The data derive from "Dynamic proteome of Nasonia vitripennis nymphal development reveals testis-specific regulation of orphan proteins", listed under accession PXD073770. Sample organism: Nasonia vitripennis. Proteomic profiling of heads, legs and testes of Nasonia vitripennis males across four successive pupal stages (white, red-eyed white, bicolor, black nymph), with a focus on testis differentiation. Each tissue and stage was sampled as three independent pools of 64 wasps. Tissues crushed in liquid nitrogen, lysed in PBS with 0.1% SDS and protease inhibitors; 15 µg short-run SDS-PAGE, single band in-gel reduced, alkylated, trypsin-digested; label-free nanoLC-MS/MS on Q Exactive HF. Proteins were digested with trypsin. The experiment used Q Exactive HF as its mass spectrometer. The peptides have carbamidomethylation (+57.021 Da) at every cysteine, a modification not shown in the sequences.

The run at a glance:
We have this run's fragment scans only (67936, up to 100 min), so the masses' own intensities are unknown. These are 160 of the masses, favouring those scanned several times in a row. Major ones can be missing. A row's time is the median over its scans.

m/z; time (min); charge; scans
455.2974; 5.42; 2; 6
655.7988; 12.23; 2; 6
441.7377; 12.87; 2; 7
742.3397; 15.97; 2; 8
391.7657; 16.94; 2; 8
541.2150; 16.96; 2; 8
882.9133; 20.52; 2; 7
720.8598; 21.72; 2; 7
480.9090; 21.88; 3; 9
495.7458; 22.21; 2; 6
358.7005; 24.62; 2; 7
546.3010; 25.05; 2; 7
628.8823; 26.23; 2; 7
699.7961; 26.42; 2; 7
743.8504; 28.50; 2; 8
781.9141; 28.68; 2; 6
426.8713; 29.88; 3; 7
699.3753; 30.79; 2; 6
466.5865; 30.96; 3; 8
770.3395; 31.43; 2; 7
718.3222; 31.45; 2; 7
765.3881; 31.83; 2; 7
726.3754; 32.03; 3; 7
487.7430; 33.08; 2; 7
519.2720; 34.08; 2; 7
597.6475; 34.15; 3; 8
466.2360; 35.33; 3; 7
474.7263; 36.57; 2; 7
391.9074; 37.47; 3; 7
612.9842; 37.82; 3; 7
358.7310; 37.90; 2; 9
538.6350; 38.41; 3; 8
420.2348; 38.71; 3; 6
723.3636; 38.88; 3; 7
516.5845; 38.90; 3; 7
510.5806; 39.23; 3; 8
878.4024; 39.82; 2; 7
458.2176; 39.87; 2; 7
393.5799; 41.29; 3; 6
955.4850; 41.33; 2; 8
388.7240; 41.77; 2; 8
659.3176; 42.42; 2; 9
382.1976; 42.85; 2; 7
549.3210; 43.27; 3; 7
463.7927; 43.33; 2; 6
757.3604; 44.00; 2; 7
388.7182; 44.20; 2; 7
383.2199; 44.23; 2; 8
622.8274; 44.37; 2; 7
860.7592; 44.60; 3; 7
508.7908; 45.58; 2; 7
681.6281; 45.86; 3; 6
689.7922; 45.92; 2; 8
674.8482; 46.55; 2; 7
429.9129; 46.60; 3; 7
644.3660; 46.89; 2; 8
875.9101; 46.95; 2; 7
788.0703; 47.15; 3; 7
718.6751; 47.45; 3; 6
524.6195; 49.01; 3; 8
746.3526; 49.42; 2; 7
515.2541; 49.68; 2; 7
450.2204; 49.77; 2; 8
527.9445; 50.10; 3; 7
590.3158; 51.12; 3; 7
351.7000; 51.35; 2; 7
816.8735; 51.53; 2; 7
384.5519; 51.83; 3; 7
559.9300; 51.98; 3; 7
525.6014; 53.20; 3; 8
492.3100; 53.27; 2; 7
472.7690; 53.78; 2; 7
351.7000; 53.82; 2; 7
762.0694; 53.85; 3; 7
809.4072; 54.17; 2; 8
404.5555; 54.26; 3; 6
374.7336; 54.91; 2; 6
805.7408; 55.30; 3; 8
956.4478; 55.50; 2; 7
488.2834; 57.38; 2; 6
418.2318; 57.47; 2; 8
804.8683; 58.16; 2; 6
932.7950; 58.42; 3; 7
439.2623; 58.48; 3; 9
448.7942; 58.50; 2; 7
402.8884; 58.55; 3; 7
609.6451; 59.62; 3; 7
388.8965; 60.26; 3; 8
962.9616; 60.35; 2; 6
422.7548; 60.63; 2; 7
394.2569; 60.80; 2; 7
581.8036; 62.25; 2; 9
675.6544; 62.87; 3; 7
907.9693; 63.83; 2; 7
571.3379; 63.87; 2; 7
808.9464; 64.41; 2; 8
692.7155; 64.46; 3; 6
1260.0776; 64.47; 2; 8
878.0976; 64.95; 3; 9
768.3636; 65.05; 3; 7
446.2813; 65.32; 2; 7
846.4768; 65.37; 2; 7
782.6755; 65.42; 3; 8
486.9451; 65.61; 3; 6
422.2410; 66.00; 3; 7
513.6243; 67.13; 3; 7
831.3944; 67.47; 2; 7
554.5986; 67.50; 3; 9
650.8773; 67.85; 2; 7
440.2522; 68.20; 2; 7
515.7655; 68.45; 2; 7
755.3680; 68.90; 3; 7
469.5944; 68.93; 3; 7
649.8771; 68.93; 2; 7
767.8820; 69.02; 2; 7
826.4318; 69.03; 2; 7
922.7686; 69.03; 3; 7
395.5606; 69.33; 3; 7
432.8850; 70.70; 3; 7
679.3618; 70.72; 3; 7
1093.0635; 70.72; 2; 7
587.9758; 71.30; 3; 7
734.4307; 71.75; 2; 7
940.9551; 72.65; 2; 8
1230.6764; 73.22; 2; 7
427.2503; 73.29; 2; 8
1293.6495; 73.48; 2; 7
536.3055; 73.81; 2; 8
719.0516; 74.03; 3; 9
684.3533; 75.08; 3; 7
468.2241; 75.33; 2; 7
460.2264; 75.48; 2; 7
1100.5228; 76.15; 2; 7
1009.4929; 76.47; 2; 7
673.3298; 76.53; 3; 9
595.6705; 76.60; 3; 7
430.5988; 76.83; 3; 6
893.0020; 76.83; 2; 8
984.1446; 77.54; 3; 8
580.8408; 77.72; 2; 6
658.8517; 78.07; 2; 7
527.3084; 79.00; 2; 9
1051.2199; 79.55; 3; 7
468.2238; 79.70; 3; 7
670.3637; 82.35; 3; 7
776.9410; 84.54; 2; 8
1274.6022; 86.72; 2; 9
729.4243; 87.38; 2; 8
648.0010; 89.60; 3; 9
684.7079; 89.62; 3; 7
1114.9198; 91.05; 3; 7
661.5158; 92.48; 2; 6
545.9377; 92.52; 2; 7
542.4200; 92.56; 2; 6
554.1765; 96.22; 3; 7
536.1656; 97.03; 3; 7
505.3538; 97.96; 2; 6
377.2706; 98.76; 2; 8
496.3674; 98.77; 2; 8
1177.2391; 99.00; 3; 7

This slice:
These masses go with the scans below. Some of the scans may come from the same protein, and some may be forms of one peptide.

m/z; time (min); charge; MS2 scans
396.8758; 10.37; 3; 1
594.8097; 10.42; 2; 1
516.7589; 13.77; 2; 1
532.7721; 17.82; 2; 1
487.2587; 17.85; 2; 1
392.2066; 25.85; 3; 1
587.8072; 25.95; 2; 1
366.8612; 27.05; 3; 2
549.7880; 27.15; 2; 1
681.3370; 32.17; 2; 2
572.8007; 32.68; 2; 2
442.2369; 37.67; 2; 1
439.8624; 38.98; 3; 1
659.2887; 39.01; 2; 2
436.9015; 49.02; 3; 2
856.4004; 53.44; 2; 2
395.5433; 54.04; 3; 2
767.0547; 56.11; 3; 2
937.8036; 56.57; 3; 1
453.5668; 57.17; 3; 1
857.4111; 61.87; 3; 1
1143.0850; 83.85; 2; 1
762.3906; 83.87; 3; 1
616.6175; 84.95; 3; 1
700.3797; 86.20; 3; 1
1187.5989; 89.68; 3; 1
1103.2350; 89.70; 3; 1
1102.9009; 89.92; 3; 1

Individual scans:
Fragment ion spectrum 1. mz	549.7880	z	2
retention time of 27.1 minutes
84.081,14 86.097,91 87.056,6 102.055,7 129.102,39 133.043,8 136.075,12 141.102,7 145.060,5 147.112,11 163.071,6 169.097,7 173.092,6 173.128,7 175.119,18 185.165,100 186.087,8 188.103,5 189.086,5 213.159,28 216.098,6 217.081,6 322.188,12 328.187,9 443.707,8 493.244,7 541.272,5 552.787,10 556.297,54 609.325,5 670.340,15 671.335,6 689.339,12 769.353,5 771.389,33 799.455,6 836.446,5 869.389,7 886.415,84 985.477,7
Assignment: LVDTNPHFR
Est. probability: 99%
Competing matches: none
From: Microtubule-actin cross-linking factor 1 (A0A7M7Q4I4)
Assigned peaks: L/I immonium at 86.10, N immonium at 87.06, y1 at 175.12, a2 at 185.17, int TN-CO at 188.10, int DT-CO at 189.09, b2 at 213.16, int TN at 216.10, int DT at 217.08, y2 at 322.19, b3 at 328.19, y7++ at 443.71, y8++ at 493.24, p-NH3++ at 541.27, y4 at 556.30, y5 at 670.34, y6 at 771.39, y7-NH3 at 869.39, y7 at 886.42, y8 at 985.48

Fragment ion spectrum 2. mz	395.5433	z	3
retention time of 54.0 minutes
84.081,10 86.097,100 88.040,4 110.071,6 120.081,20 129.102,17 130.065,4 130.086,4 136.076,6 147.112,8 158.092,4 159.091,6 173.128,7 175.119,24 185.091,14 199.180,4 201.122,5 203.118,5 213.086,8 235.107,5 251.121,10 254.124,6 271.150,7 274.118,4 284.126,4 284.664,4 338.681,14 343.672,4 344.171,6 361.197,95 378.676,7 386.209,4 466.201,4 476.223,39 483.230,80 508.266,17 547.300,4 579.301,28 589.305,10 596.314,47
Assignment: NRPDLLDWR
Est. probability: 99%
Competing matches: none
From: Microtubule-actin cross-linking factor 1 (A0A7M7Q4I4)
Assigned peaks: L/I immonium at 86.10, D immonium at 88.04, y1-NH3 at 158.09, W immonium at 159.09, y1 at 175.12, int PD-CO at 185.09, int PD at 213.09, b2-NH3 at 254.12, b2 at 271.15, y2-NH3 at 344.17, y2 at 361.20, b4-NH3 at 466.20, y3 at 476.22, b4 at 483.23, y4 at 589.31, b5 at 596.31

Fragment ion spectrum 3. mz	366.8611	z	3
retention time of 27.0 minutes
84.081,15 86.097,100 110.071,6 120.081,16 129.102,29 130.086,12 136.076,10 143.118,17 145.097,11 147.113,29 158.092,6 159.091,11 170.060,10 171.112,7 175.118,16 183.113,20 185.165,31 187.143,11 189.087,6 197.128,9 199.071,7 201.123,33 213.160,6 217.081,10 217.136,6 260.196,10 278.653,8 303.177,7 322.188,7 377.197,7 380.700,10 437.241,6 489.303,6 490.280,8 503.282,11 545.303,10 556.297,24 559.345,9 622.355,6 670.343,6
The same neutral mass as scan 1, in a different charge state and at about the same time. Shared peaks include scan 1's b2, y1, y2, y4 and y5.
Assignment: LVDTNPHFR
Est. probability: 99%
Competing matches: none
From: Microtubule-actin cross-linking factor 1 (A0A7M7Q4I4)
Assigned peaks: L/I immonium at 86.10, H immonium at 110.07, F immonium at 120.08, y1-NH3 at 158.09, y1 at 175.12, a2 at 185.17, int DT-CO at 189.09, int DT-H2O at 199.07, b2 at 213.16, int DT at 217.08, y4++ at 278.65, y2 at 322.19, y6-H2O++ at 377.20, y4 at 556.30, y5 at 670.34

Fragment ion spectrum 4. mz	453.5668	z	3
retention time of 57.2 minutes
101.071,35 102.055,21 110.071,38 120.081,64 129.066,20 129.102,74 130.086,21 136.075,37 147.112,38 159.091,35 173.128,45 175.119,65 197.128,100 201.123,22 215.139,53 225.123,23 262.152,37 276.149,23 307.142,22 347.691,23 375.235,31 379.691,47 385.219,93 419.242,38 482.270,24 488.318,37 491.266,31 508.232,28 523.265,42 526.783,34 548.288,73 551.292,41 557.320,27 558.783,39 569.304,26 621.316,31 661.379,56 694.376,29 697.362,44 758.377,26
Assignment: ELASSLHLWM[+15.9949]R
Est. probability: 99%
Competing matches: none
From: Microtubule-actin cross-linking factor 1 (A0A7M7Q4I4)
Assigned peaks: a1 at 102.06, H immonium at 110.07, W immonium at 159.09, y1 at 175.12, a2 at 215.14, b2-H2O at 225.12, y5-CH4SO++ at 347.69, y5++ at 379.69, y8-CH4SO++ at 491.27, y3 at 508.23, y8++ at 523.27, y9-CH4SO++ at 526.78, y4-CH4SO at 557.32, y9++ at 558.78, y4 at 621.32, y5-CH4SO at 694.38, y5 at 758.38
Likely also present: RLDPSQLEMLR (3+), giving b3 at 385.22, y3 at 419.24, b4 at 482.27, y4 at 548.29, b5 at 569.30, b6 at 697.36

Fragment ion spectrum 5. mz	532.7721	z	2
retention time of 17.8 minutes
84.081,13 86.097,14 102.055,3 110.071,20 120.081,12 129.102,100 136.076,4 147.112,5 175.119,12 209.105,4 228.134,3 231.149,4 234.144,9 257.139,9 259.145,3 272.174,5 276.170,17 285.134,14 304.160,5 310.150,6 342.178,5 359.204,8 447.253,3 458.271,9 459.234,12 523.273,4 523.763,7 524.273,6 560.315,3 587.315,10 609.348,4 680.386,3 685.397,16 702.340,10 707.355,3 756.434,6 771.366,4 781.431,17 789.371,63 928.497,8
Assignment: FKSDEVPSR
Est. probability: 99%
Competing matches: none
From: Microtubule-actin cross-linking factor 1 (A0A7M7Q4I4)
Assigned peaks: K-NH3 immonium at 84.08, E immonium at 102.06, F immonium at 120.08, y1 at 175.12, b2-NH3 at 259.15, b2 at 276.17, y3-NH3 at 342.18, y3 at 359.20, y4 at 458.27, y8++ at 459.23, p-H2O++ at 523.76, y5 at 587.32, y6 at 702.34, y7-H2O at 771.37, y7 at 789.37
Likely also present: HFTAPSHIR (2+), giving b2 at 285.13, y5 at 609.35, y6 at 680.39, y7 at 781.43, y8 at 928.50

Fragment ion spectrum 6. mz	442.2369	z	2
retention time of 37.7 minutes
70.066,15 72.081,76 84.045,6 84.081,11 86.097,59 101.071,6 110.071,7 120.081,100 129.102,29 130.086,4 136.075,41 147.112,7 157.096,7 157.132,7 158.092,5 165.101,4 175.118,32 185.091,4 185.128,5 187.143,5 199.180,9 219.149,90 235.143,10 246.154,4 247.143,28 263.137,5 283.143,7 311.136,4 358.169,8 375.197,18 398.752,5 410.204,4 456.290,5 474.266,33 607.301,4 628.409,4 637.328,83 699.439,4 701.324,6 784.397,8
Assignment: VFYVAER
Est. probability: 99%
Competing matches: none
From: Microtubule-actin cross-linking factor 1 (A0A7M7Q4I4)
Assigned peaks: V immonium at 72.08, E-H2O immonium at 84.05, F immonium at 120.08, Y immonium at 136.08, y1-NH3 at 158.09, y1 at 175.12, a2 at 219.15, int YV-CO at 235.14, b2 at 247.14, int YV at 263.14, int FY-CO at 283.14, int FY at 311.14, y3-NH3 at 358.17, y3 at 375.20, b3 at 410.20, y4 at 474.27, y5 at 637.33, y6 at 784.40

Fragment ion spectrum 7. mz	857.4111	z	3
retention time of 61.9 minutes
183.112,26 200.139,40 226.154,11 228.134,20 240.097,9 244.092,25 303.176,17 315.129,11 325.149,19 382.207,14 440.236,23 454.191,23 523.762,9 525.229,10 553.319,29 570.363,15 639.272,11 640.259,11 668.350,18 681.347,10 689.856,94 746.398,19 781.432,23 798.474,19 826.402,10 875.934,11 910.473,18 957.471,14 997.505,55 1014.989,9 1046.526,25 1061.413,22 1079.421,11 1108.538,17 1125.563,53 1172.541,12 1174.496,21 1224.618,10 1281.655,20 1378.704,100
Assignment: QVNEADYGSDLPGVQSELDIHQR
Est. probability: 99%
Competing matches: none
From: Microtubule-actin cross-linking factor 1 (A0A7M7Q4I4)
Assigned peaks: a2 at 200.14, b2 at 228.13, int NE at 244.09, y2 at 303.18, int NEA at 315.13, b3-NH3 at 325.15, int PGVQ at 382.21, y3 at 440.24, b4-NH3 at 454.19, b5-NH3 at 525.23, y4 at 553.32, b6-H2O at 639.27, b6-NH3 at 640.26, y5 at 668.35, y12-NH3++ at 681.35, y12++ at 689.86, y13++ at 746.40, y6 at 781.43, y16++ at 875.93, y7 at 910.47, y17++ at 957.47, y8 at 997.51, y18++ at 1014.99, b10-H2O at 1061.41, b10 at 1079.42, y9-NH3 at 1108.54, y9 at 1125.56, b11-H2O at 1174.50, y11 at 1281.66, y12 at 1378.70

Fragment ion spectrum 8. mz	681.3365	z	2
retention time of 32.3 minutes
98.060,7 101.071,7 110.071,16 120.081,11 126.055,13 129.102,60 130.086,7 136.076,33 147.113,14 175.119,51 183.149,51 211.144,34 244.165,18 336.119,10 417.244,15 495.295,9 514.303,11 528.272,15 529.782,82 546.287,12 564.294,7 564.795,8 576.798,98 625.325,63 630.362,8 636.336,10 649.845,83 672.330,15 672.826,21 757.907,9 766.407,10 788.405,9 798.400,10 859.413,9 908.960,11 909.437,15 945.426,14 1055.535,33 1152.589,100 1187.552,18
Assignment: STDNRLEELER
Est. probability: 99%
Competing matches: none
From: Microtubule-actin cross-linking factor 1 (A0A7M7Q4I4)
Assigned peaks: y1 at 175.12, y3 at 417.24, y4-H2O at 528.27, y8++ at 529.78, y4 at 546.29, p-H2O++ at 672.33, p-NH3++ at 672.83, b8 at 945.43, b10 at 1187.55

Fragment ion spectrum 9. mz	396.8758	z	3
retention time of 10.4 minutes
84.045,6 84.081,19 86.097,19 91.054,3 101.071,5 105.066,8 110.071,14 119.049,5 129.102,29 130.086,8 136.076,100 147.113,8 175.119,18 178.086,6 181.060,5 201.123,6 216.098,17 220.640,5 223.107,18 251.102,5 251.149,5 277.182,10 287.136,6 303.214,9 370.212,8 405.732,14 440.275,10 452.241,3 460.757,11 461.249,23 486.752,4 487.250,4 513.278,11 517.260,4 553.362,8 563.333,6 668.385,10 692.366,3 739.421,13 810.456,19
Assignment: YSQAADLHKR
Est. probability: 99%
Competing matches: none
From: Microtubule-actin cross-linking factor 1 (A0A7M7Q4I4)
Assigned peaks: Q-NH3 immonium at 84.05, K-NH3 immonium at 84.08, L/I immonium at 86.10, Q immonium at 101.07, H immonium at 110.07, Y immonium at 136.08, y1 at 175.12, int SQ at 216.10, y3++ at 220.64, a2 at 223.11, b2 at 251.10, int LH at 251.15, y4++ at 277.18, int SQA at 287.14, y2 at 303.21, y6++ at 370.21, y7++ at 405.73, y3 at 440.28, y8-H2O++ at 460.76, y8-NH3++ at 461.25, y9++ at 513.28, y4 at 553.36, y5 at 668.39, y6 at 739.42, y7 at 810.46

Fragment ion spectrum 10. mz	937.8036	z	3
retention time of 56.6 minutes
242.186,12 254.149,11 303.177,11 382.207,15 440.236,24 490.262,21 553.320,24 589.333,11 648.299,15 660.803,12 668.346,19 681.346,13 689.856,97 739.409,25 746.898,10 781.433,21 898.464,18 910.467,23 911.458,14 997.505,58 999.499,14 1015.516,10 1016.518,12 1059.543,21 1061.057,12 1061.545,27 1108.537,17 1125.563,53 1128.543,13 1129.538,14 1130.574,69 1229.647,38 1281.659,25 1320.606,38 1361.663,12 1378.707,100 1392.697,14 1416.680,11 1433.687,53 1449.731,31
Against scan 7, this peptide measures about 241.18 Da heavier. Recurring here: scan 7's y5, y6, y7, y8, y9, y11, y12 and y12++. Moved by the same mass: scan 7's b10 to 1320.61 (b12 here).
Assignment: LKQVNEADYGSDLPGVQSELDIHQR
Est. probability: 99%
Competing matches: none
From: Microtubule-actin cross-linking factor 1 (A0A7M7Q4I4)
Assigned peaks: b2 at 242.19, int PGV at 254.15, y2 at 303.18, int PGVQ at 382.21, y3 at 440.24, y4 at 553.32, b12++ at 660.80, y5 at 668.35, y12-NH3++ at 681.35, y12++ at 689.86, y6 at 781.43, b8 at 898.46, y7 at 910.47, y8 at 997.51, y9-NH3 at 1108.54, y9 at 1125.56, y11 at 1281.66, b12 at 1320.61, y12 at 1378.71, b13 at 1433.69

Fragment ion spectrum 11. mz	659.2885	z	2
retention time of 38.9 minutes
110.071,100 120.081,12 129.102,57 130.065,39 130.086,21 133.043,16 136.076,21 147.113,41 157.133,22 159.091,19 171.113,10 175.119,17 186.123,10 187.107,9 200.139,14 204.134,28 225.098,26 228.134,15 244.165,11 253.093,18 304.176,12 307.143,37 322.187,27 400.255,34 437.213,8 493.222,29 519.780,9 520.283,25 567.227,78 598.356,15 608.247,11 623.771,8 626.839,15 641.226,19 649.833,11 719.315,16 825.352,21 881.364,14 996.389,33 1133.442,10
Assignment: ALHDCIDWCK
Est. probability: 99%
Competing matches: none
From: Microtubule-actin cross-linking factor 1 (A0A7M7Q4I4)
Assigned peaks: H immonium at 110.07, y1-H2O at 129.10, y1-NH3 at 130.09, C(cam) immonium at 133.04, y1 at 147.11, a2 at 157.13, W immonium at 159.09, int HD-CO at 225.10, int HD at 253.09, b3-H2O at 304.18, y2 at 307.14, b3 at 322.19, b4 at 437.21, y3 at 493.22, y8++ at 567.23, y4 at 608.25, y9++ at 623.77, b7 at 825.35, y6 at 881.36, y7 at 996.39, y8 at 1133.44

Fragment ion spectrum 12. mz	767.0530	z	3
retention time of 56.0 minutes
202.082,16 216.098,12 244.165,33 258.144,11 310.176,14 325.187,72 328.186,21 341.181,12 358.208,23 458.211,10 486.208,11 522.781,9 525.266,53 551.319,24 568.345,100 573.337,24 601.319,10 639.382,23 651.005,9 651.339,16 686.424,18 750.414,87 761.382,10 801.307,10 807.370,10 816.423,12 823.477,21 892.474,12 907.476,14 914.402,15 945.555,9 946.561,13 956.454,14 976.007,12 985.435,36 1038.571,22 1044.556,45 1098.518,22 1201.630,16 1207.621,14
Assignment: SNFHGEELALYSQHLGQLQK
Est. probability: 99%
Competing matches: none
From: Microtubule-actin cross-linking factor 1 (A0A7M7Q4I4)
Assigned peaks: b2 at 202.08, y2-NH3 at 258.14, b4 at 486.21, y5 at 573.34, y10++ at 601.32, y17+++ at 651.01, y17+++ M+1 at 651.34, y6 at 686.42, p-NH3+++ at 761.38, b7 at 801.31, b14++ at 807.37, y7 at 823.48, y16++ at 907.48, b8 at 914.40, b17++ at 956.45, y17++ at 976.01, b9 at 985.44, y9 at 1038.57, b10 at 1098.52, y10 at 1201.63

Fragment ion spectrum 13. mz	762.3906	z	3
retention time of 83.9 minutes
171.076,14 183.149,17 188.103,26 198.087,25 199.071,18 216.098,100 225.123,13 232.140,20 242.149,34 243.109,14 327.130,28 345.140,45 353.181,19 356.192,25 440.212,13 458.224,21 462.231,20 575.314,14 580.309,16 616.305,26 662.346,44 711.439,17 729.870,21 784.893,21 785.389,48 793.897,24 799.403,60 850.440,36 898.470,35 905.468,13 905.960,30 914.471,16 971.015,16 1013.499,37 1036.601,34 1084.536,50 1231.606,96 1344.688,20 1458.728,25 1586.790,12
Assignment: NTELQIQNIFADVHSLTEGR
Est. probability: 99%
Competing matches: none
From: Microtubule-actin cross-linking factor 1 (A0A7M7Q4I4)
Assigned peaks: a2 at 188.10, b2-H2O at 198.09, b2-NH3 at 199.07, b2 at 216.10, y2 at 232.14, int LQ at 242.15, int QN at 243.11, b3-H2O at 327.13, b3 at 345.14, int IQN at 356.19, b4-H2O at 440.21, b4 at 458.22, y4 at 462.23, y5 at 575.31, y11++ at 616.31, y6 at 662.35, y13++ at 729.87, y14-H2O++ at 784.89, y14-NH3++ at 785.39, y14++ at 793.90, y7 at 799.40, y15++ at 850.44, y8 at 898.47, y16-H2O++ at 905.47, y16-NH3++ at 905.96, y16++ at 914.47, y17++ at 971.02, y9 at 1013.50, y10 at 1084.54, y11 at 1231.61, y12 at 1344.69, y13 at 1458.73, y14 at 1586.79

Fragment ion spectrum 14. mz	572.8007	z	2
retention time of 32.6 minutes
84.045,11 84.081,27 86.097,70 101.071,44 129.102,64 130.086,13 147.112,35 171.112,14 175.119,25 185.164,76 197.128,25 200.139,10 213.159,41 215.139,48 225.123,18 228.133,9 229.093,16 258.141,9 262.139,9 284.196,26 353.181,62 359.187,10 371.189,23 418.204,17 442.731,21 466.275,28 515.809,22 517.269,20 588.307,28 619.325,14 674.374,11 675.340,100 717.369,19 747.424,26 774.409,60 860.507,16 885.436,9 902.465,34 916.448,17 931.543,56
Assignment: EIQVSAVQDR
Est. probability: 99%
Competing matches: none
From: Microtubule-actin cross-linking factor 1 (A0A7M7Q4I4)
Assigned peaks: E-H2O immonium at 84.05, L/I immonium at 86.10, Q immonium at 101.07, int AV at 171.11, y1 at 175.12, int QV-CO at 200.14, a2 at 215.14, b2-H2O at 225.12, int QV at 228.13, int VSA at 258.14, b3-H2O at 353.18, b3 at 371.19, y3 at 418.20, y8-H2O++ at 442.73, y4 at 517.27, y5 at 588.31, y6 at 675.34, y7 at 774.41, y8-NH3 at 885.44, y8 at 902.47
Likely also present: IVAIKETLEK (2+), giving y1 at 147.11, b2 at 213.16, b3 at 284.20, y5 at 619.33, y6 at 747.42, y7 at 860.51, y8 at 931.54

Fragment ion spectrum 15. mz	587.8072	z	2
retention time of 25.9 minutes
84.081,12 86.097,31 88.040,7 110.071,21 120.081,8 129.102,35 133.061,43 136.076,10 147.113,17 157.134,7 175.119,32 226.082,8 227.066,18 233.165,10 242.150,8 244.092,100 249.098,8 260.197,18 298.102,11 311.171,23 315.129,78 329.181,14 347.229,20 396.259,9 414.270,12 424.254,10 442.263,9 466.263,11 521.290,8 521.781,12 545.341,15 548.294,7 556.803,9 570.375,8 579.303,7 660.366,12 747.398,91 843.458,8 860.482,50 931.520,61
Assignment: DQAISDEIKR
Est. probability: 99%
Competing matches: none
From: Microtubule-actin cross-linking factor 1 (A0A7M7Q4I4)
Assigned peaks: K-NH3 immonium at 84.08, L/I immonium at 86.10, a1 at 88.04, y1 at 175.12, b2-H2O at 226.08, b2-NH3 at 227.07, b2 at 244.09, b3-NH3 at 298.10, b3 at 315.13, y8++ at 466.26, y9-H2O++ at 521.29, y9-NH3++ at 521.78, y4 at 545.34, y5 at 660.37, y6 at 747.40, y7-NH3 at 843.46, y7 at 860.48, y8 at 931.52

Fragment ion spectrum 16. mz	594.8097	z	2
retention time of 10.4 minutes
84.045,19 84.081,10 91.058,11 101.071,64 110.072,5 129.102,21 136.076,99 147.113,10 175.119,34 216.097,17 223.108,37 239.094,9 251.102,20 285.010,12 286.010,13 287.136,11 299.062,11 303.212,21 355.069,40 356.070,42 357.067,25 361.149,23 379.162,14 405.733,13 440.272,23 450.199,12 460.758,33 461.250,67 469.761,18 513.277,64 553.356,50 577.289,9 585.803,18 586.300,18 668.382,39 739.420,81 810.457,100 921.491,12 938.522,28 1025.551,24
Same neutral mass as scan 9, in a different charge state and at about the same time. Shared peaks include scan 9's y2, y3, y4, y5, y6, y7, y7++ and y9++.
Assignment: YSQAADLHKR
Est. probability: 99%
Competing matches: none
From: Microtubule-actin cross-linking factor 1 (A0A7M7Q4I4)
Assigned peaks: Q-NH3 immonium at 84.05, K-NH3 immonium at 84.08, Q immonium at 101.07, H immonium at 110.07, Y immonium at 136.08, y1 at 175.12, int SQ at 216.10, a2 at 223.11, b2 at 251.10, int SQA at 287.14, y2 at 303.21, b3-H2O at 361.15, b3 at 379.16, y7++ at 405.73, y3 at 440.27, b4 at 450.20, y8-H2O++ at 460.76, y8-NH3++ at 461.25, y8++ at 469.76, y9++ at 513.28, y4 at 553.36, p-H2O++ at 585.80, p-NH3++ at 586.30, y5 at 668.38, y6 at 739.42, y7 at 810.46, y8-NH3 at 921.49, y8 at 938.52, y9 at 1025.55

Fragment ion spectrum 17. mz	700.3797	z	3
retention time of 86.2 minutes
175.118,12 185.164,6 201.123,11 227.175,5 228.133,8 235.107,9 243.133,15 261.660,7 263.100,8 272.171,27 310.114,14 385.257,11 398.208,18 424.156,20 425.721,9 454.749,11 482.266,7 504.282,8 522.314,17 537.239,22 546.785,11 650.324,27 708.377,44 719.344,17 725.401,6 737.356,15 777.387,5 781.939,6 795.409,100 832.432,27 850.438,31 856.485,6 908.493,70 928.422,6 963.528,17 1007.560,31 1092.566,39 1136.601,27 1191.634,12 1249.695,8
Assignment: DGHNLISLLEVLSGEHLPR
Est. probability: 99%
Competing matches: none
From: Microtubule-actin cross-linking factor 1 (A0A7M7Q4I4)
Assigned peaks: y1 at 175.12, int IS at 201.12, int LI at 227.18, int NL at 228.13, int LE at 243.13, y4++ at 261.66, y2 at 272.17, b3 at 310.11, y3 at 385.26, y7++ at 398.21, b4 at 424.16, b8++ at 425.72, y8++ at 454.75, b9++ at 482.27, y9++ at 504.28, y4 at 522.31, b5 at 537.24, b10++ at 546.79, b6 at 650.32, y6 at 708.38, b7-H2O at 719.34, y13++ at 725.40, b7 at 737.36, y7 at 795.41, b8-H2O at 832.43, b8 at 850.44, y8 at 908.49, b9 at 963.53, y9 at 1007.56, b10 at 1092.57, y10 at 1136.60, b11 at 1191.63, y11 at 1249.70

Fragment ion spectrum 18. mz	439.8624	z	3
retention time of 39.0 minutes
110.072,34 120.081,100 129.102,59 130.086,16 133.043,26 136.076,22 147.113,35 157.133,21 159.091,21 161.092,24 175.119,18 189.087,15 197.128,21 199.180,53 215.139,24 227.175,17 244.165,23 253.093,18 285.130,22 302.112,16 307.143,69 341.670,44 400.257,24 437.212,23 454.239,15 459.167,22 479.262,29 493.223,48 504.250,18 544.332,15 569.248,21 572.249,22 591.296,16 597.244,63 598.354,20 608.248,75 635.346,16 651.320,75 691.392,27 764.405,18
Same neutral mass as scan 11, in a different charge state and at about the same time. Shared peaks include scan 11's b4, y1, y2, y3 and y4.
Assignment: ALHDCIDWCK
Est. probability: 99%
Competing matches: none
From: Microtubule-actin cross-linking factor 1 (A0A7M7Q4I4)
Assigned peaks: H immonium at 110.07, y1-H2O at 129.10, y1-NH3 at 130.09, C(cam) immonium at 133.04, y1 at 147.11, a2 at 157.13, W immonium at 159.09, y2 at 307.14, b4 at 437.21, y3 at 493.22, a5 at 569.25, b5 at 597.24, y4 at 608.25

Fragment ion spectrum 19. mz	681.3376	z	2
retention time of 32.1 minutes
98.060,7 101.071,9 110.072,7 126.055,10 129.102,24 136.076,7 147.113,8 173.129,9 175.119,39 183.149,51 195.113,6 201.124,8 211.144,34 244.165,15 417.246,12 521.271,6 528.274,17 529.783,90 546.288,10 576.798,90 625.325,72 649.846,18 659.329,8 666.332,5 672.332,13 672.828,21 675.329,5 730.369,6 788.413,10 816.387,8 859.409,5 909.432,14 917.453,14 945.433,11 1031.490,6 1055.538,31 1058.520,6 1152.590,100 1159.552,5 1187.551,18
The same precursor as scan 8 and at about the same time. Shared peaks include that scan's b8, b10, y1, y3, y4 and y8++.
Assignment: STDNRLEELER
Est. probability: 99%
Competing matches: none
From: Microtubule-actin cross-linking factor 1 (A0A7M7Q4I4)
Assigned peaks: y1 at 175.12, y3 at 417.25, y8-NH3++ at 521.27, y4-H2O at 528.27, y8++ at 529.78, y4 at 546.29, p-H2O++ at 672.33, p-NH3++ at 672.83, y5 at 675.33, y6 at 788.41, b7 at 816.39, b8 at 945.43, b9 at 1058.52, a10 at 1159.55, b10 at 1187.55

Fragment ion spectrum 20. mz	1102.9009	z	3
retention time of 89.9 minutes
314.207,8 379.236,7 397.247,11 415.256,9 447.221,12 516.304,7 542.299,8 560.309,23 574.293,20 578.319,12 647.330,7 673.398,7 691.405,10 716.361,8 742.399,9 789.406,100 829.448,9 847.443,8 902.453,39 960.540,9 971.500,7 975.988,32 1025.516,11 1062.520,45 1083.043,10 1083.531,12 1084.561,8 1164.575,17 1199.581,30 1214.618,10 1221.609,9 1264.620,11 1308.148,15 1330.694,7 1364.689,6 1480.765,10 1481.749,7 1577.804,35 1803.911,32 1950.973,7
Assignment: SLITYISSLYDVFPEPPAIHPLYDAEAQR selected as M+1
Est. probability: 99%
Competing matches: none
From: Microtubule-actin cross-linking factor 1 (A0A7M7Q4I4)
Assigned peaks: b3 at 314.21, int PPAI at 379.24, b4-H2O at 397.25, b4 at 415.26, b5-H2O at 560.31, y5 at 574.29, b5 at 578.32, b6-H2O at 673.40, b6 at 691.41, y14++ at 789.41, b8-H2O at 847.44, y16++ at 902.45, b9-H2O at 960.54, y17++ at 975.99, y18++ at 1025.52, y9 at 1062.52, y19++ at 1083.04, y20++ at 1164.58, y10 at 1199.58, y22++ at 1264.62, y23++ at 1308.15, y24++ at 1364.69, y13 at 1480.77, y14 at 1577.80, y16 at 1803.91, y17 at 1950.97

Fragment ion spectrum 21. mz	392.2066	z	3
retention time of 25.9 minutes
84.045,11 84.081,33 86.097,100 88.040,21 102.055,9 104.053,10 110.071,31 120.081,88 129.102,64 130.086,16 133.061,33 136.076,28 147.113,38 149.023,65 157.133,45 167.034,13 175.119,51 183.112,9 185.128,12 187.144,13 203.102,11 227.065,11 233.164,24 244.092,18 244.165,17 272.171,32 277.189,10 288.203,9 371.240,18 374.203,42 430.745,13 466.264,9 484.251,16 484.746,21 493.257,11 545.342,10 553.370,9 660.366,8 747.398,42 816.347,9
Same neutral mass as scan 15, at another charge and at about the same time. Shared peaks include that scan's b2, y1, y4, y5, y6 and y8++.
Assignment: DQAISDEIKR
Est. probability: 99%
Competing matches: none
From: Microtubule-actin cross-linking factor 1 (A0A7M7Q4I4)
Assigned peaks: E-H2O immonium at 84.05, K-NH3 immonium at 84.08, L/I immonium at 86.10, a1 at 88.04, E immonium at 102.06, y1 at 175.12, b2-NH3 at 227.07, b2 at 244.09, y6++ at 374.20, y7++ at 430.75, y8++ at 466.26, y4 at 545.34, y5 at 660.37, y6 at 747.40

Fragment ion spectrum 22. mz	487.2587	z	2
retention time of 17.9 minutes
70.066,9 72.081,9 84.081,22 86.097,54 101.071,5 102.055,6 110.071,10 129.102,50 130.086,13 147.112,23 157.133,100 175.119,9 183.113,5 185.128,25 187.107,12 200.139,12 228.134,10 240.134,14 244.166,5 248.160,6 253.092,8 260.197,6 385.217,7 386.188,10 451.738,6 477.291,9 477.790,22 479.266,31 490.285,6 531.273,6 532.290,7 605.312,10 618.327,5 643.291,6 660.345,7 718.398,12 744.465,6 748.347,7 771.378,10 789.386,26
Assignment: AIEQFHTK
Est. probability: 99%
Competing matches: none
From: Microtubule-actin cross-linking factor 1 (A0A7M7Q4I4)
Assigned peaks: K-NH3 immonium at 84.08, L/I immonium at 86.10, Q immonium at 101.07, E immonium at 102.06, H immonium at 110.07, y1-H2O at 129.10, y1-NH3 at 130.09, y1 at 147.11, a2 at 157.13, b2 at 185.13, y2 at 248.16, y3 at 385.22, y6-H2O++ at 386.19, y7++ at 451.74, y4 at 532.29, y5 at 660.35, y6-H2O at 771.38, y6 at 789.39

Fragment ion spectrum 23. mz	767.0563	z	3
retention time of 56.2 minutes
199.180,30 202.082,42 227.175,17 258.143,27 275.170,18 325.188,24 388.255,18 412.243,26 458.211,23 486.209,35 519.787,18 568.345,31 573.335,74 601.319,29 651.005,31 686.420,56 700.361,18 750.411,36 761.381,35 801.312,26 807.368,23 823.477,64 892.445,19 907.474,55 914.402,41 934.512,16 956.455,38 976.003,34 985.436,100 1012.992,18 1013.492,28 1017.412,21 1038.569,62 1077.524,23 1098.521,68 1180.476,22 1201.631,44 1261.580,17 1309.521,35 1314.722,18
The same precursor as scan 12 and at about the same time. Shared peaks include that scan's y6, y7, y9, y10, y10++, y16++, y17++ and y17+++.
Assignment: SNFHGEELALYSQHLGQLQK
Est. probability: 99%
Competing matches: none
From: Microtubule-actin cross-linking factor 1 (A0A7M7Q4I4)
Assigned peaks: b2 at 202.08, y2-NH3 at 258.14, y2 at 275.17, y3 at 388.26, y7++ at 412.24, a4 at 458.21, b4 at 486.21, y9++ at 519.79, y5 at 573.34, y10++ at 601.32, y17+++ at 651.01, y6 at 686.42, p-NH3+++ at 761.38, b7 at 801.31, b14++ at 807.37, y7 at 823.48, y16++ at 907.47, b8 at 914.40, y8-NH3 at 934.51, b17++ at 956.46, y17++ at 976.00, b9 at 985.44, b18++ at 1012.99, b18++ M+1 at 1013.49, y9 at 1038.57, b10 at 1098.52, y10 at 1201.63, b11 at 1261.58, y11 at 1314.72

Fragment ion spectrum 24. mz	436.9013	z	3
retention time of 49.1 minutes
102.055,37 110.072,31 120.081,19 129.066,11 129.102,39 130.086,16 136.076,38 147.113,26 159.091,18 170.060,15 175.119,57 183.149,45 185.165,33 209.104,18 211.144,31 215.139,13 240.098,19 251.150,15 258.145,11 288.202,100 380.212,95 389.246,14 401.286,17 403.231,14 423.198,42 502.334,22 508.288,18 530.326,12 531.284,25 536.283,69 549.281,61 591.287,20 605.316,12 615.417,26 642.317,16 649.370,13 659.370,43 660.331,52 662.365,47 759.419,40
Assignment: HAVDLLEQDIR
Est. probability: 99%
Competing matches: none
From: Microtubule-actin cross-linking factor 1 (A0A7M7Q4I4)
Assigned peaks: E immonium at 102.06, H immonium at 110.07, y1 at 175.12, b2 at 209.10, y2 at 288.20, y3 at 403.23, b4 at 423.20, a5 at 508.29, y4 at 531.28, b5 at 536.28, y5-H2O at 642.32, b6 at 649.37, y5 at 660.33

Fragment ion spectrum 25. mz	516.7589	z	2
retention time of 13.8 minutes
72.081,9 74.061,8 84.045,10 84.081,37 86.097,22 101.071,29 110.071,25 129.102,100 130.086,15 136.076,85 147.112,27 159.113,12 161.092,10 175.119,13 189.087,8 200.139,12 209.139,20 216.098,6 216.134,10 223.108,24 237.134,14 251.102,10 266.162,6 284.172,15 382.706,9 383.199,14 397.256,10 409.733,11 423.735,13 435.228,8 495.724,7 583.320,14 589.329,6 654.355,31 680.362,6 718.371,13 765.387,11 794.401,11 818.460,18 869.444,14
Relative to scan 16, the neutral mass is about 156.10 Da lighter. The peaks in common include that scan's b2. Moved by the same mass: scan 16's y2 to 147.11 (y1 here), y3 to 284.17 (y2 here), y4 to 397.26 (y3 here), y6 to 583.32 (y5 here), y7 to 654.36 (y6 here).
Assignment: YSQAADLHK
Est. probability: 99%
Competing matches: none
From: Microtubule-actin cross-linking factor 1 (A0A7M7Q4I4)
Assigned peaks: Q-NH3 immonium at 84.05, K-NH3 immonium at 84.08, L/I immonium at 86.10, Q immonium at 101.07, H immonium at 110.07, y1-H2O at 129.10, y1-NH3 at 130.09, Y immonium at 136.08, y1 at 147.11, int SQ at 216.10, a2 at 223.11, b2 at 251.10, y2-H2O at 266.16, y2 at 284.17, y7-H2O++ at 382.71, y7-NH3++ at 383.20, y3 at 397.26, y8++ at 435.23, y5 at 583.32, y6 at 654.36, y7-NH3 at 765.39, y8 at 869.44

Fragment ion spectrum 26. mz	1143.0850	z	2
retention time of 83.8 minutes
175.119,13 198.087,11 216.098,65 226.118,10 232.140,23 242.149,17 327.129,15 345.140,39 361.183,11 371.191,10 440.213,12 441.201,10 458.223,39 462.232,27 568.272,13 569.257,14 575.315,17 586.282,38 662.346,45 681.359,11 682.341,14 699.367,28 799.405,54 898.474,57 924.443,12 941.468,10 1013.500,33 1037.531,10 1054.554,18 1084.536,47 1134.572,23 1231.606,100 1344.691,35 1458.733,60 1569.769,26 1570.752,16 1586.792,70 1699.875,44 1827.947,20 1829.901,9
The same neutral mass as scan 13, in a different charge state and at about the same time. The peaks in common include that scan's y7, y8, y9, y10, y11, y12, y13 and y14.
Assignment: NTELQIQNIFADVHSLTEGR
Est. probability: 99%
Competing matches: none
From: Microtubule-actin cross-linking factor 1 (A0A7M7Q4I4)
Assigned peaks: y1 at 175.12, b2-H2O at 198.09, b2 at 216.10, y2 at 232.14, int LQ at 242.15, b3-H2O at 327.13, b3 at 345.14, y3 at 361.18, int ELQ at 371.19, b4-H2O at 440.21, b4-NH3 at 441.20, b4 at 458.22, y4 at 462.23, b5-H2O at 568.27, b5-NH3 at 569.26, y5 at 575.32, b5 at 586.28, y6 at 662.35, b6-H2O at 681.36, b6-NH3 at 682.34, b6 at 699.37, y7 at 799.41, y8 at 898.47, b8-NH3 at 924.44, b8 at 941.47, y9 at 1013.50, b9-NH3 at 1037.53, b9 at 1054.55, y10 at 1084.54, p-NH3++ at 1134.57, y11 at 1231.61, y12 at 1344.69, y13 at 1458.73, y14-NH3 at 1569.77, y14 at 1586.79, y15 at 1699.88, y16 at 1827.95

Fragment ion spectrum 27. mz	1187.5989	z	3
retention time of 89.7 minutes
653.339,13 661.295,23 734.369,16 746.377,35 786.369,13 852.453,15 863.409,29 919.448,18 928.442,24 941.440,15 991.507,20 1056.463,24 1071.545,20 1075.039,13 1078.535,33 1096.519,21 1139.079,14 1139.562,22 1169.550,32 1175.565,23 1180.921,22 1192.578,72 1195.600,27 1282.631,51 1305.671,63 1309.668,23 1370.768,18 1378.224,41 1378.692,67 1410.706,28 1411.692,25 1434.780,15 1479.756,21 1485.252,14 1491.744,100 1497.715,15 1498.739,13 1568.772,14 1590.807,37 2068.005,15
Assignment: MTDLETLHDLIQSATGELVWLNSKEETEVTR selected as M+2
Est. probability: 99%
Competing matches: none
From: Microtubule-actin cross-linking factor 1 (A0A7M7Q4I4)
Assigned peaks: y11++ at 653.34, y6 at 734.37, y12++ at 746.38, b7-H2O at 786.37, y14++ at 852.45, y7 at 863.41, b17-H2O++ at 919.45, b17++ at 928.44, b8 at 941.44, y8 at 991.51, b9 at 1056.46, y19++ at 1075.04, y9 at 1078.54, y20++ at 1139.08, b10 at 1169.55, y10-NH3 at 1175.57, p-H2O+++ at 1180.92, y10 at 1192.58, y21++ at 1195.60, b11 at 1282.63, y11 at 1305.67, y23++ at 1309.67, b12 at 1410.71, y26++ at 1485.25, y12 at 1491.74, b13 at 1497.72, b14 at 1568.77, y13 at 1590.81, b19 at 2068.01

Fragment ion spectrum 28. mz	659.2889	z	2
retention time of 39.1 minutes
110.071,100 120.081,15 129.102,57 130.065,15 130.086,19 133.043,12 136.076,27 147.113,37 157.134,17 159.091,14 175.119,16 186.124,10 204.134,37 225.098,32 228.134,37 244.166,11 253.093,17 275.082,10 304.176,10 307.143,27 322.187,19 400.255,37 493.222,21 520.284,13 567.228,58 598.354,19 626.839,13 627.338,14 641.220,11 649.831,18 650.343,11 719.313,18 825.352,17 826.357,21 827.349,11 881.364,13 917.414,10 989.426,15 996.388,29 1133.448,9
Same precursor as scan 11 and at about the same time. Recurring here: scan 11's b7, y1, y2, y3, y6, y7, y8 and y8++.
Assignment: ALHDCIDWCK
Est. probability: 99%
Competing matches: none
From: Microtubule-actin cross-linking factor 1 (A0A7M7Q4I4)
Assigned peaks: H immonium at 110.07, y1-H2O at 129.10, y1-NH3 at 130.09, C(cam) immonium at 133.04, y1 at 147.11, a2 at 157.13, W immonium at 159.09, int HD at 253.09, b3-H2O at 304.18, y2 at 307.14, b3 at 322.19, y3 at 493.22, y8++ at 567.23, b7 at 825.35, y6 at 881.36, y7 at 996.39, y8 at 1133.45
Likely also present: HSSM[+15.9949]LFPTPVGK (2+), giving y2 at 204.13, b2 at 225.10, y4 at 400.26, y6 at 598.35, b6 at 719.31, b8 at 917.41

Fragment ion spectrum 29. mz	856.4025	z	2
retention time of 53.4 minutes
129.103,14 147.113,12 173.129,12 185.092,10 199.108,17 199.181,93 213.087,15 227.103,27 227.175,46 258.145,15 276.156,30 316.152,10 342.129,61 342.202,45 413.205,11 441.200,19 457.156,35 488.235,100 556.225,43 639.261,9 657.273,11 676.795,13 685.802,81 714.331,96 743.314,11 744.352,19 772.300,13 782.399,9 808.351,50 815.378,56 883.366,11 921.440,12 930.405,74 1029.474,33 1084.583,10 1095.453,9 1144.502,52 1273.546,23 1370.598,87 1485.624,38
Assignment: LLDPEDVDTPEPDEK
Est. probability: 99%
Competing matches: none
From: Microtubule-actin cross-linking factor 1 (A0A7M7Q4I4)
Assigned peaks: y1-H2O at 129.10, y1 at 147.11, int DP-CO at 185.09, int TP at 199.11, a2 at 199.18, int DP at 213.09, int PE at 227.10, b2 at 227.18, y2-H2O at 258.15, y2 at 276.16, int VDT at 316.15, int DPE at 342.13, b3 at 342.20, int VDTP at 413.21, int PEDV at 441.20, int DPED at 457.16, y4 at 488.24, int PEDVD at 556.23, int PEDVDT at 657.27, y12-H2O++ at 676.80, y12++ at 685.80, y6 at 714.33, y13++ at 743.31, b7 at 782.40, y7 at 815.38, y8 at 930.41, y9 at 1029.47, y10 at 1144.50, y11 at 1273.55, y12 at 1370.60, y13 at 1485.62

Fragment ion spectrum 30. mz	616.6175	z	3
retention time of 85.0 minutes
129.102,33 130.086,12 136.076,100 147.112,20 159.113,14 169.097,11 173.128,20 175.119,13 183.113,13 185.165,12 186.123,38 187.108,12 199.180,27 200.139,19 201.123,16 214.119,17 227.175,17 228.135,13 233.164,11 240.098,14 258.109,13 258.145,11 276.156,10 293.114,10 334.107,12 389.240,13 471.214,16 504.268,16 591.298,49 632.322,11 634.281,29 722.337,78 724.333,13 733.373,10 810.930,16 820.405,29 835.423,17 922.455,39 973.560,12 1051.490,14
Assignment: NVEQYYESLMSDLEK
Est. probability: 99%
Competing matches: none
From: Microtubule-actin cross-linking factor 1 (A0A7M7Q4I4)
Assigned peaks: y1-H2O at 129.10, y1-NH3 at 130.09, Y immonium at 136.08, y1 at 147.11, int SL-CO at 173.13, int SL-H2O at 183.11, a2 at 186.12, int SL at 201.12, b2 at 214.12, int EQ-H2O at 240.10, int EQ at 258.11, y2-H2O at 258.15, y2 at 276.16, int YE at 293.11, int MSD at 334.11, y3 at 389.24, b4 at 471.21, y4 at 504.27, y5 at 591.30, b5 at 634.28, y6 at 722.34, y7 at 835.42, y8 at 922.46, y9 at 1051.49

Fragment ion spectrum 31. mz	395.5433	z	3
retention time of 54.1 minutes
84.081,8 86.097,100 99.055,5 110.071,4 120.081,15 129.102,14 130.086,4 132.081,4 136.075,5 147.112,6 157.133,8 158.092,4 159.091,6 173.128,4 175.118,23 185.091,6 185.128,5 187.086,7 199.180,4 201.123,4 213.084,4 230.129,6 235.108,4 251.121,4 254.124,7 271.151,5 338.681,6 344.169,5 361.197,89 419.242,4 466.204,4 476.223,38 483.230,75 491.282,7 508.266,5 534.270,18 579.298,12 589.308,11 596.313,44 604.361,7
The same precursor as scan 2 and at about the same time. Recurring here: scan 2's b2, b4, b5, y1, y2, y3 and y4.
Assignment: NRPDLLDWR
Est. probability: 99%
Competing matches: none
From: Microtubule-actin cross-linking factor 1 (A0A7M7Q4I4)
Assigned peaks: L/I immonium at 86.10, y1-NH3 at 158.09, W immonium at 159.09, y1 at 175.12, int PD-CO at 185.09, int PD at 213.08, b2-NH3 at 254.12, b2 at 271.15, y2-NH3 at 344.17, y2 at 361.20, b4-NH3 at 466.20, y3 at 476.22, b4 at 483.23, y4 at 589.31, b5 at 596.31

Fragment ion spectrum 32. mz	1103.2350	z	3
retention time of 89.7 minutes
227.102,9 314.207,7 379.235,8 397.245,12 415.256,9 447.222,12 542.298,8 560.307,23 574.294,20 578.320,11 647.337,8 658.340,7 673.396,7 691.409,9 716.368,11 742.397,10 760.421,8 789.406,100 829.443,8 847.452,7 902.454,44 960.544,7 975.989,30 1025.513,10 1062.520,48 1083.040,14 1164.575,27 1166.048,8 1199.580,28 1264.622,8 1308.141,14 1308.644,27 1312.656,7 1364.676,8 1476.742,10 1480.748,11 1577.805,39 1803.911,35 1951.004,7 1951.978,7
Assignment: SLITYISSLYDVFPEPPAIHPLYDAEAQR selected as M+2
Est. probability: 99%
Competing matches: none
From: Microtubule-actin cross-linking factor 1 (A0A7M7Q4I4)
Assigned peaks: int PE at 227.10, b3 at 314.21, int PPAI at 379.24, b4-H2O at 397.25, b4 at 415.26, b5-H2O at 560.31, y5 at 574.29, b5 at 578.32, b6-H2O at 673.40, b6 at 691.41, b7-H2O at 760.42, y14++ at 789.41, b8-H2O at 847.45, y16++ at 902.45, b9-H2O at 960.54, y17++ at 975.99, y18++ at 1025.51, y9 at 1062.52, y19++ at 1083.04, y20++ at 1164.58, y10 at 1199.58, y22++ at 1264.62, y23++ at 1308.14, y23++ M+1 at 1308.64, y11 at 1312.66, y24++ at 1364.68, y13 at 1480.75, y14 at 1577.81, y16 at 1803.91, y17 at 1951.00

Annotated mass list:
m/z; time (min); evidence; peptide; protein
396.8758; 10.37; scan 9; YSQAADLHKR; Microtubule-actin cross-linking factor 1 (A0A7M7Q4I4)
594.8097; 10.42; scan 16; YSQAADLHKR; Microtubule-actin cross-linking factor 1 (A0A7M7Q4I4)
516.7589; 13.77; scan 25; YSQAADLHK; Microtubule-actin cross-linking factor 1 (A0A7M7Q4I4)
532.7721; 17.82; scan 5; FKSDEVPSR; Microtubule-actin cross-linking factor 1 (A0A7M7Q4I4)
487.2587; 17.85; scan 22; AIEQFHTK; Microtubule-actin cross-linking factor 1 (A0A7M7Q4I4)
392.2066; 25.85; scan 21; DQAISDEIKR; Microtubule-actin cross-linking factor 1 (A0A7M7Q4I4)
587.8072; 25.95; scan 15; DQAISDEIKR; Microtubule-actin cross-linking factor 1 (A0A7M7Q4I4)
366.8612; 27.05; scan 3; LVDTNPHFR; Microtubule-actin cross-linking factor 1 (A0A7M7Q4I4)
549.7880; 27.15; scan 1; LVDTNPHFR; Microtubule-actin cross-linking factor 1 (A0A7M7Q4I4)
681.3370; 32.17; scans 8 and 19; STDNRLEELER; Microtubule-actin cross-linking factor 1 (A0A7M7Q4I4)
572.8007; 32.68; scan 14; EIQVSAVQDR; Microtubule-actin cross-linking factor 1 (A0A7M7Q4I4)
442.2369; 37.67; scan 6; VFYVAER; Microtubule-actin cross-linking factor 1 (A0A7M7Q4I4)
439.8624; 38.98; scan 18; ALHDCIDWCK; Microtubule-actin cross-linking factor 1 (A0A7M7Q4I4)
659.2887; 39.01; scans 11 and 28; ALHDCIDWCK; Microtubule-actin cross-linking factor 1 (A0A7M7Q4I4)
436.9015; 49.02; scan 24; HAVDLLEQDIR; Microtubule-actin cross-linking factor 1 (A0A7M7Q4I4)
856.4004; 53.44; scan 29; LLDPEDVDTPEPDEK; Microtubule-actin cross-linking factor 1 (A0A7M7Q4I4)
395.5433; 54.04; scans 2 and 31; NRPDLLDWR; Microtubule-actin cross-linking factor 1 (A0A7M7Q4I4)
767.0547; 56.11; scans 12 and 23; SNFHGEELALYSQHLGQLQK; Microtubule-actin cross-linking factor 1 (A0A7M7Q4I4)
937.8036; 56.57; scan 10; LKQVNEADYGSDLPGVQSELDIHQR; Microtubule-actin cross-linking factor 1 (A0A7M7Q4I4)
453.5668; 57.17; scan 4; ELASSLHLWM[+15.9949]R; Microtubule-actin cross-linking factor 1 (A0A7M7Q4I4)
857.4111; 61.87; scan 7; QVNEADYGSDLPGVQSELDIHQR; Microtubule-actin cross-linking factor 1 (A0A7M7Q4I4)
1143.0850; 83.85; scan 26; NTELQIQNIFADVHSLTEGR; Microtubule-actin cross-linking factor 1 (A0A7M7Q4I4)
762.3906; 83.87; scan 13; NTELQIQNIFADVHSLTEGR; Microtubule-actin cross-linking factor 1 (A0A7M7Q4I4)
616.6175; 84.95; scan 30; NVEQYYESLMSDLEK; Microtubule-actin cross-linking factor 1 (A0A7M7Q4I4)
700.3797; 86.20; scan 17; DGHNLISLLEVLSGEHLPR; Microtubule-actin cross-linking factor 1 (A0A7M7Q4I4)
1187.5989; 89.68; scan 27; MTDLETLHDLIQSATGELVWLNSKEETEVTR selected as M+2; Microtubule-actin cross-linking factor 1 (A0A7M7Q4I4)
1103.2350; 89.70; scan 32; SLITYISSLYDVFPEPPAIHPLYDAEAQR selected as M+2; Microtubule-actin cross-linking factor 1 (A0A7M7Q4I4)
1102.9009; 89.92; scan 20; SLITYISSLYDVFPEPPAIHPLYDAEAQR selected as M+1; Microtubule-actin cross-linking factor 1 (A0A7M7Q4I4)

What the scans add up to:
- Scans 1, 2, 3, 4, 5, 6, 7, 8, 9, 10, 11, 12, 13, 14, 15, 16, 17, 18, 19, 20, 21, 22, 23, 24, 25, 26, 27, 28, 29, 30, 31 and 32: 22 peptides of Microtubule-actin cross-linking factor 1 (A0A7M7Q4I4). These scans cover residues 69-87, 197-205, 219-225, 232-275, 282-292, 320-328, 378-387, 404-414, 433-473, 520-538, 541-565, 569-576, 585-604, 617-647, 658-672 and 674-683 of its 8240 residues.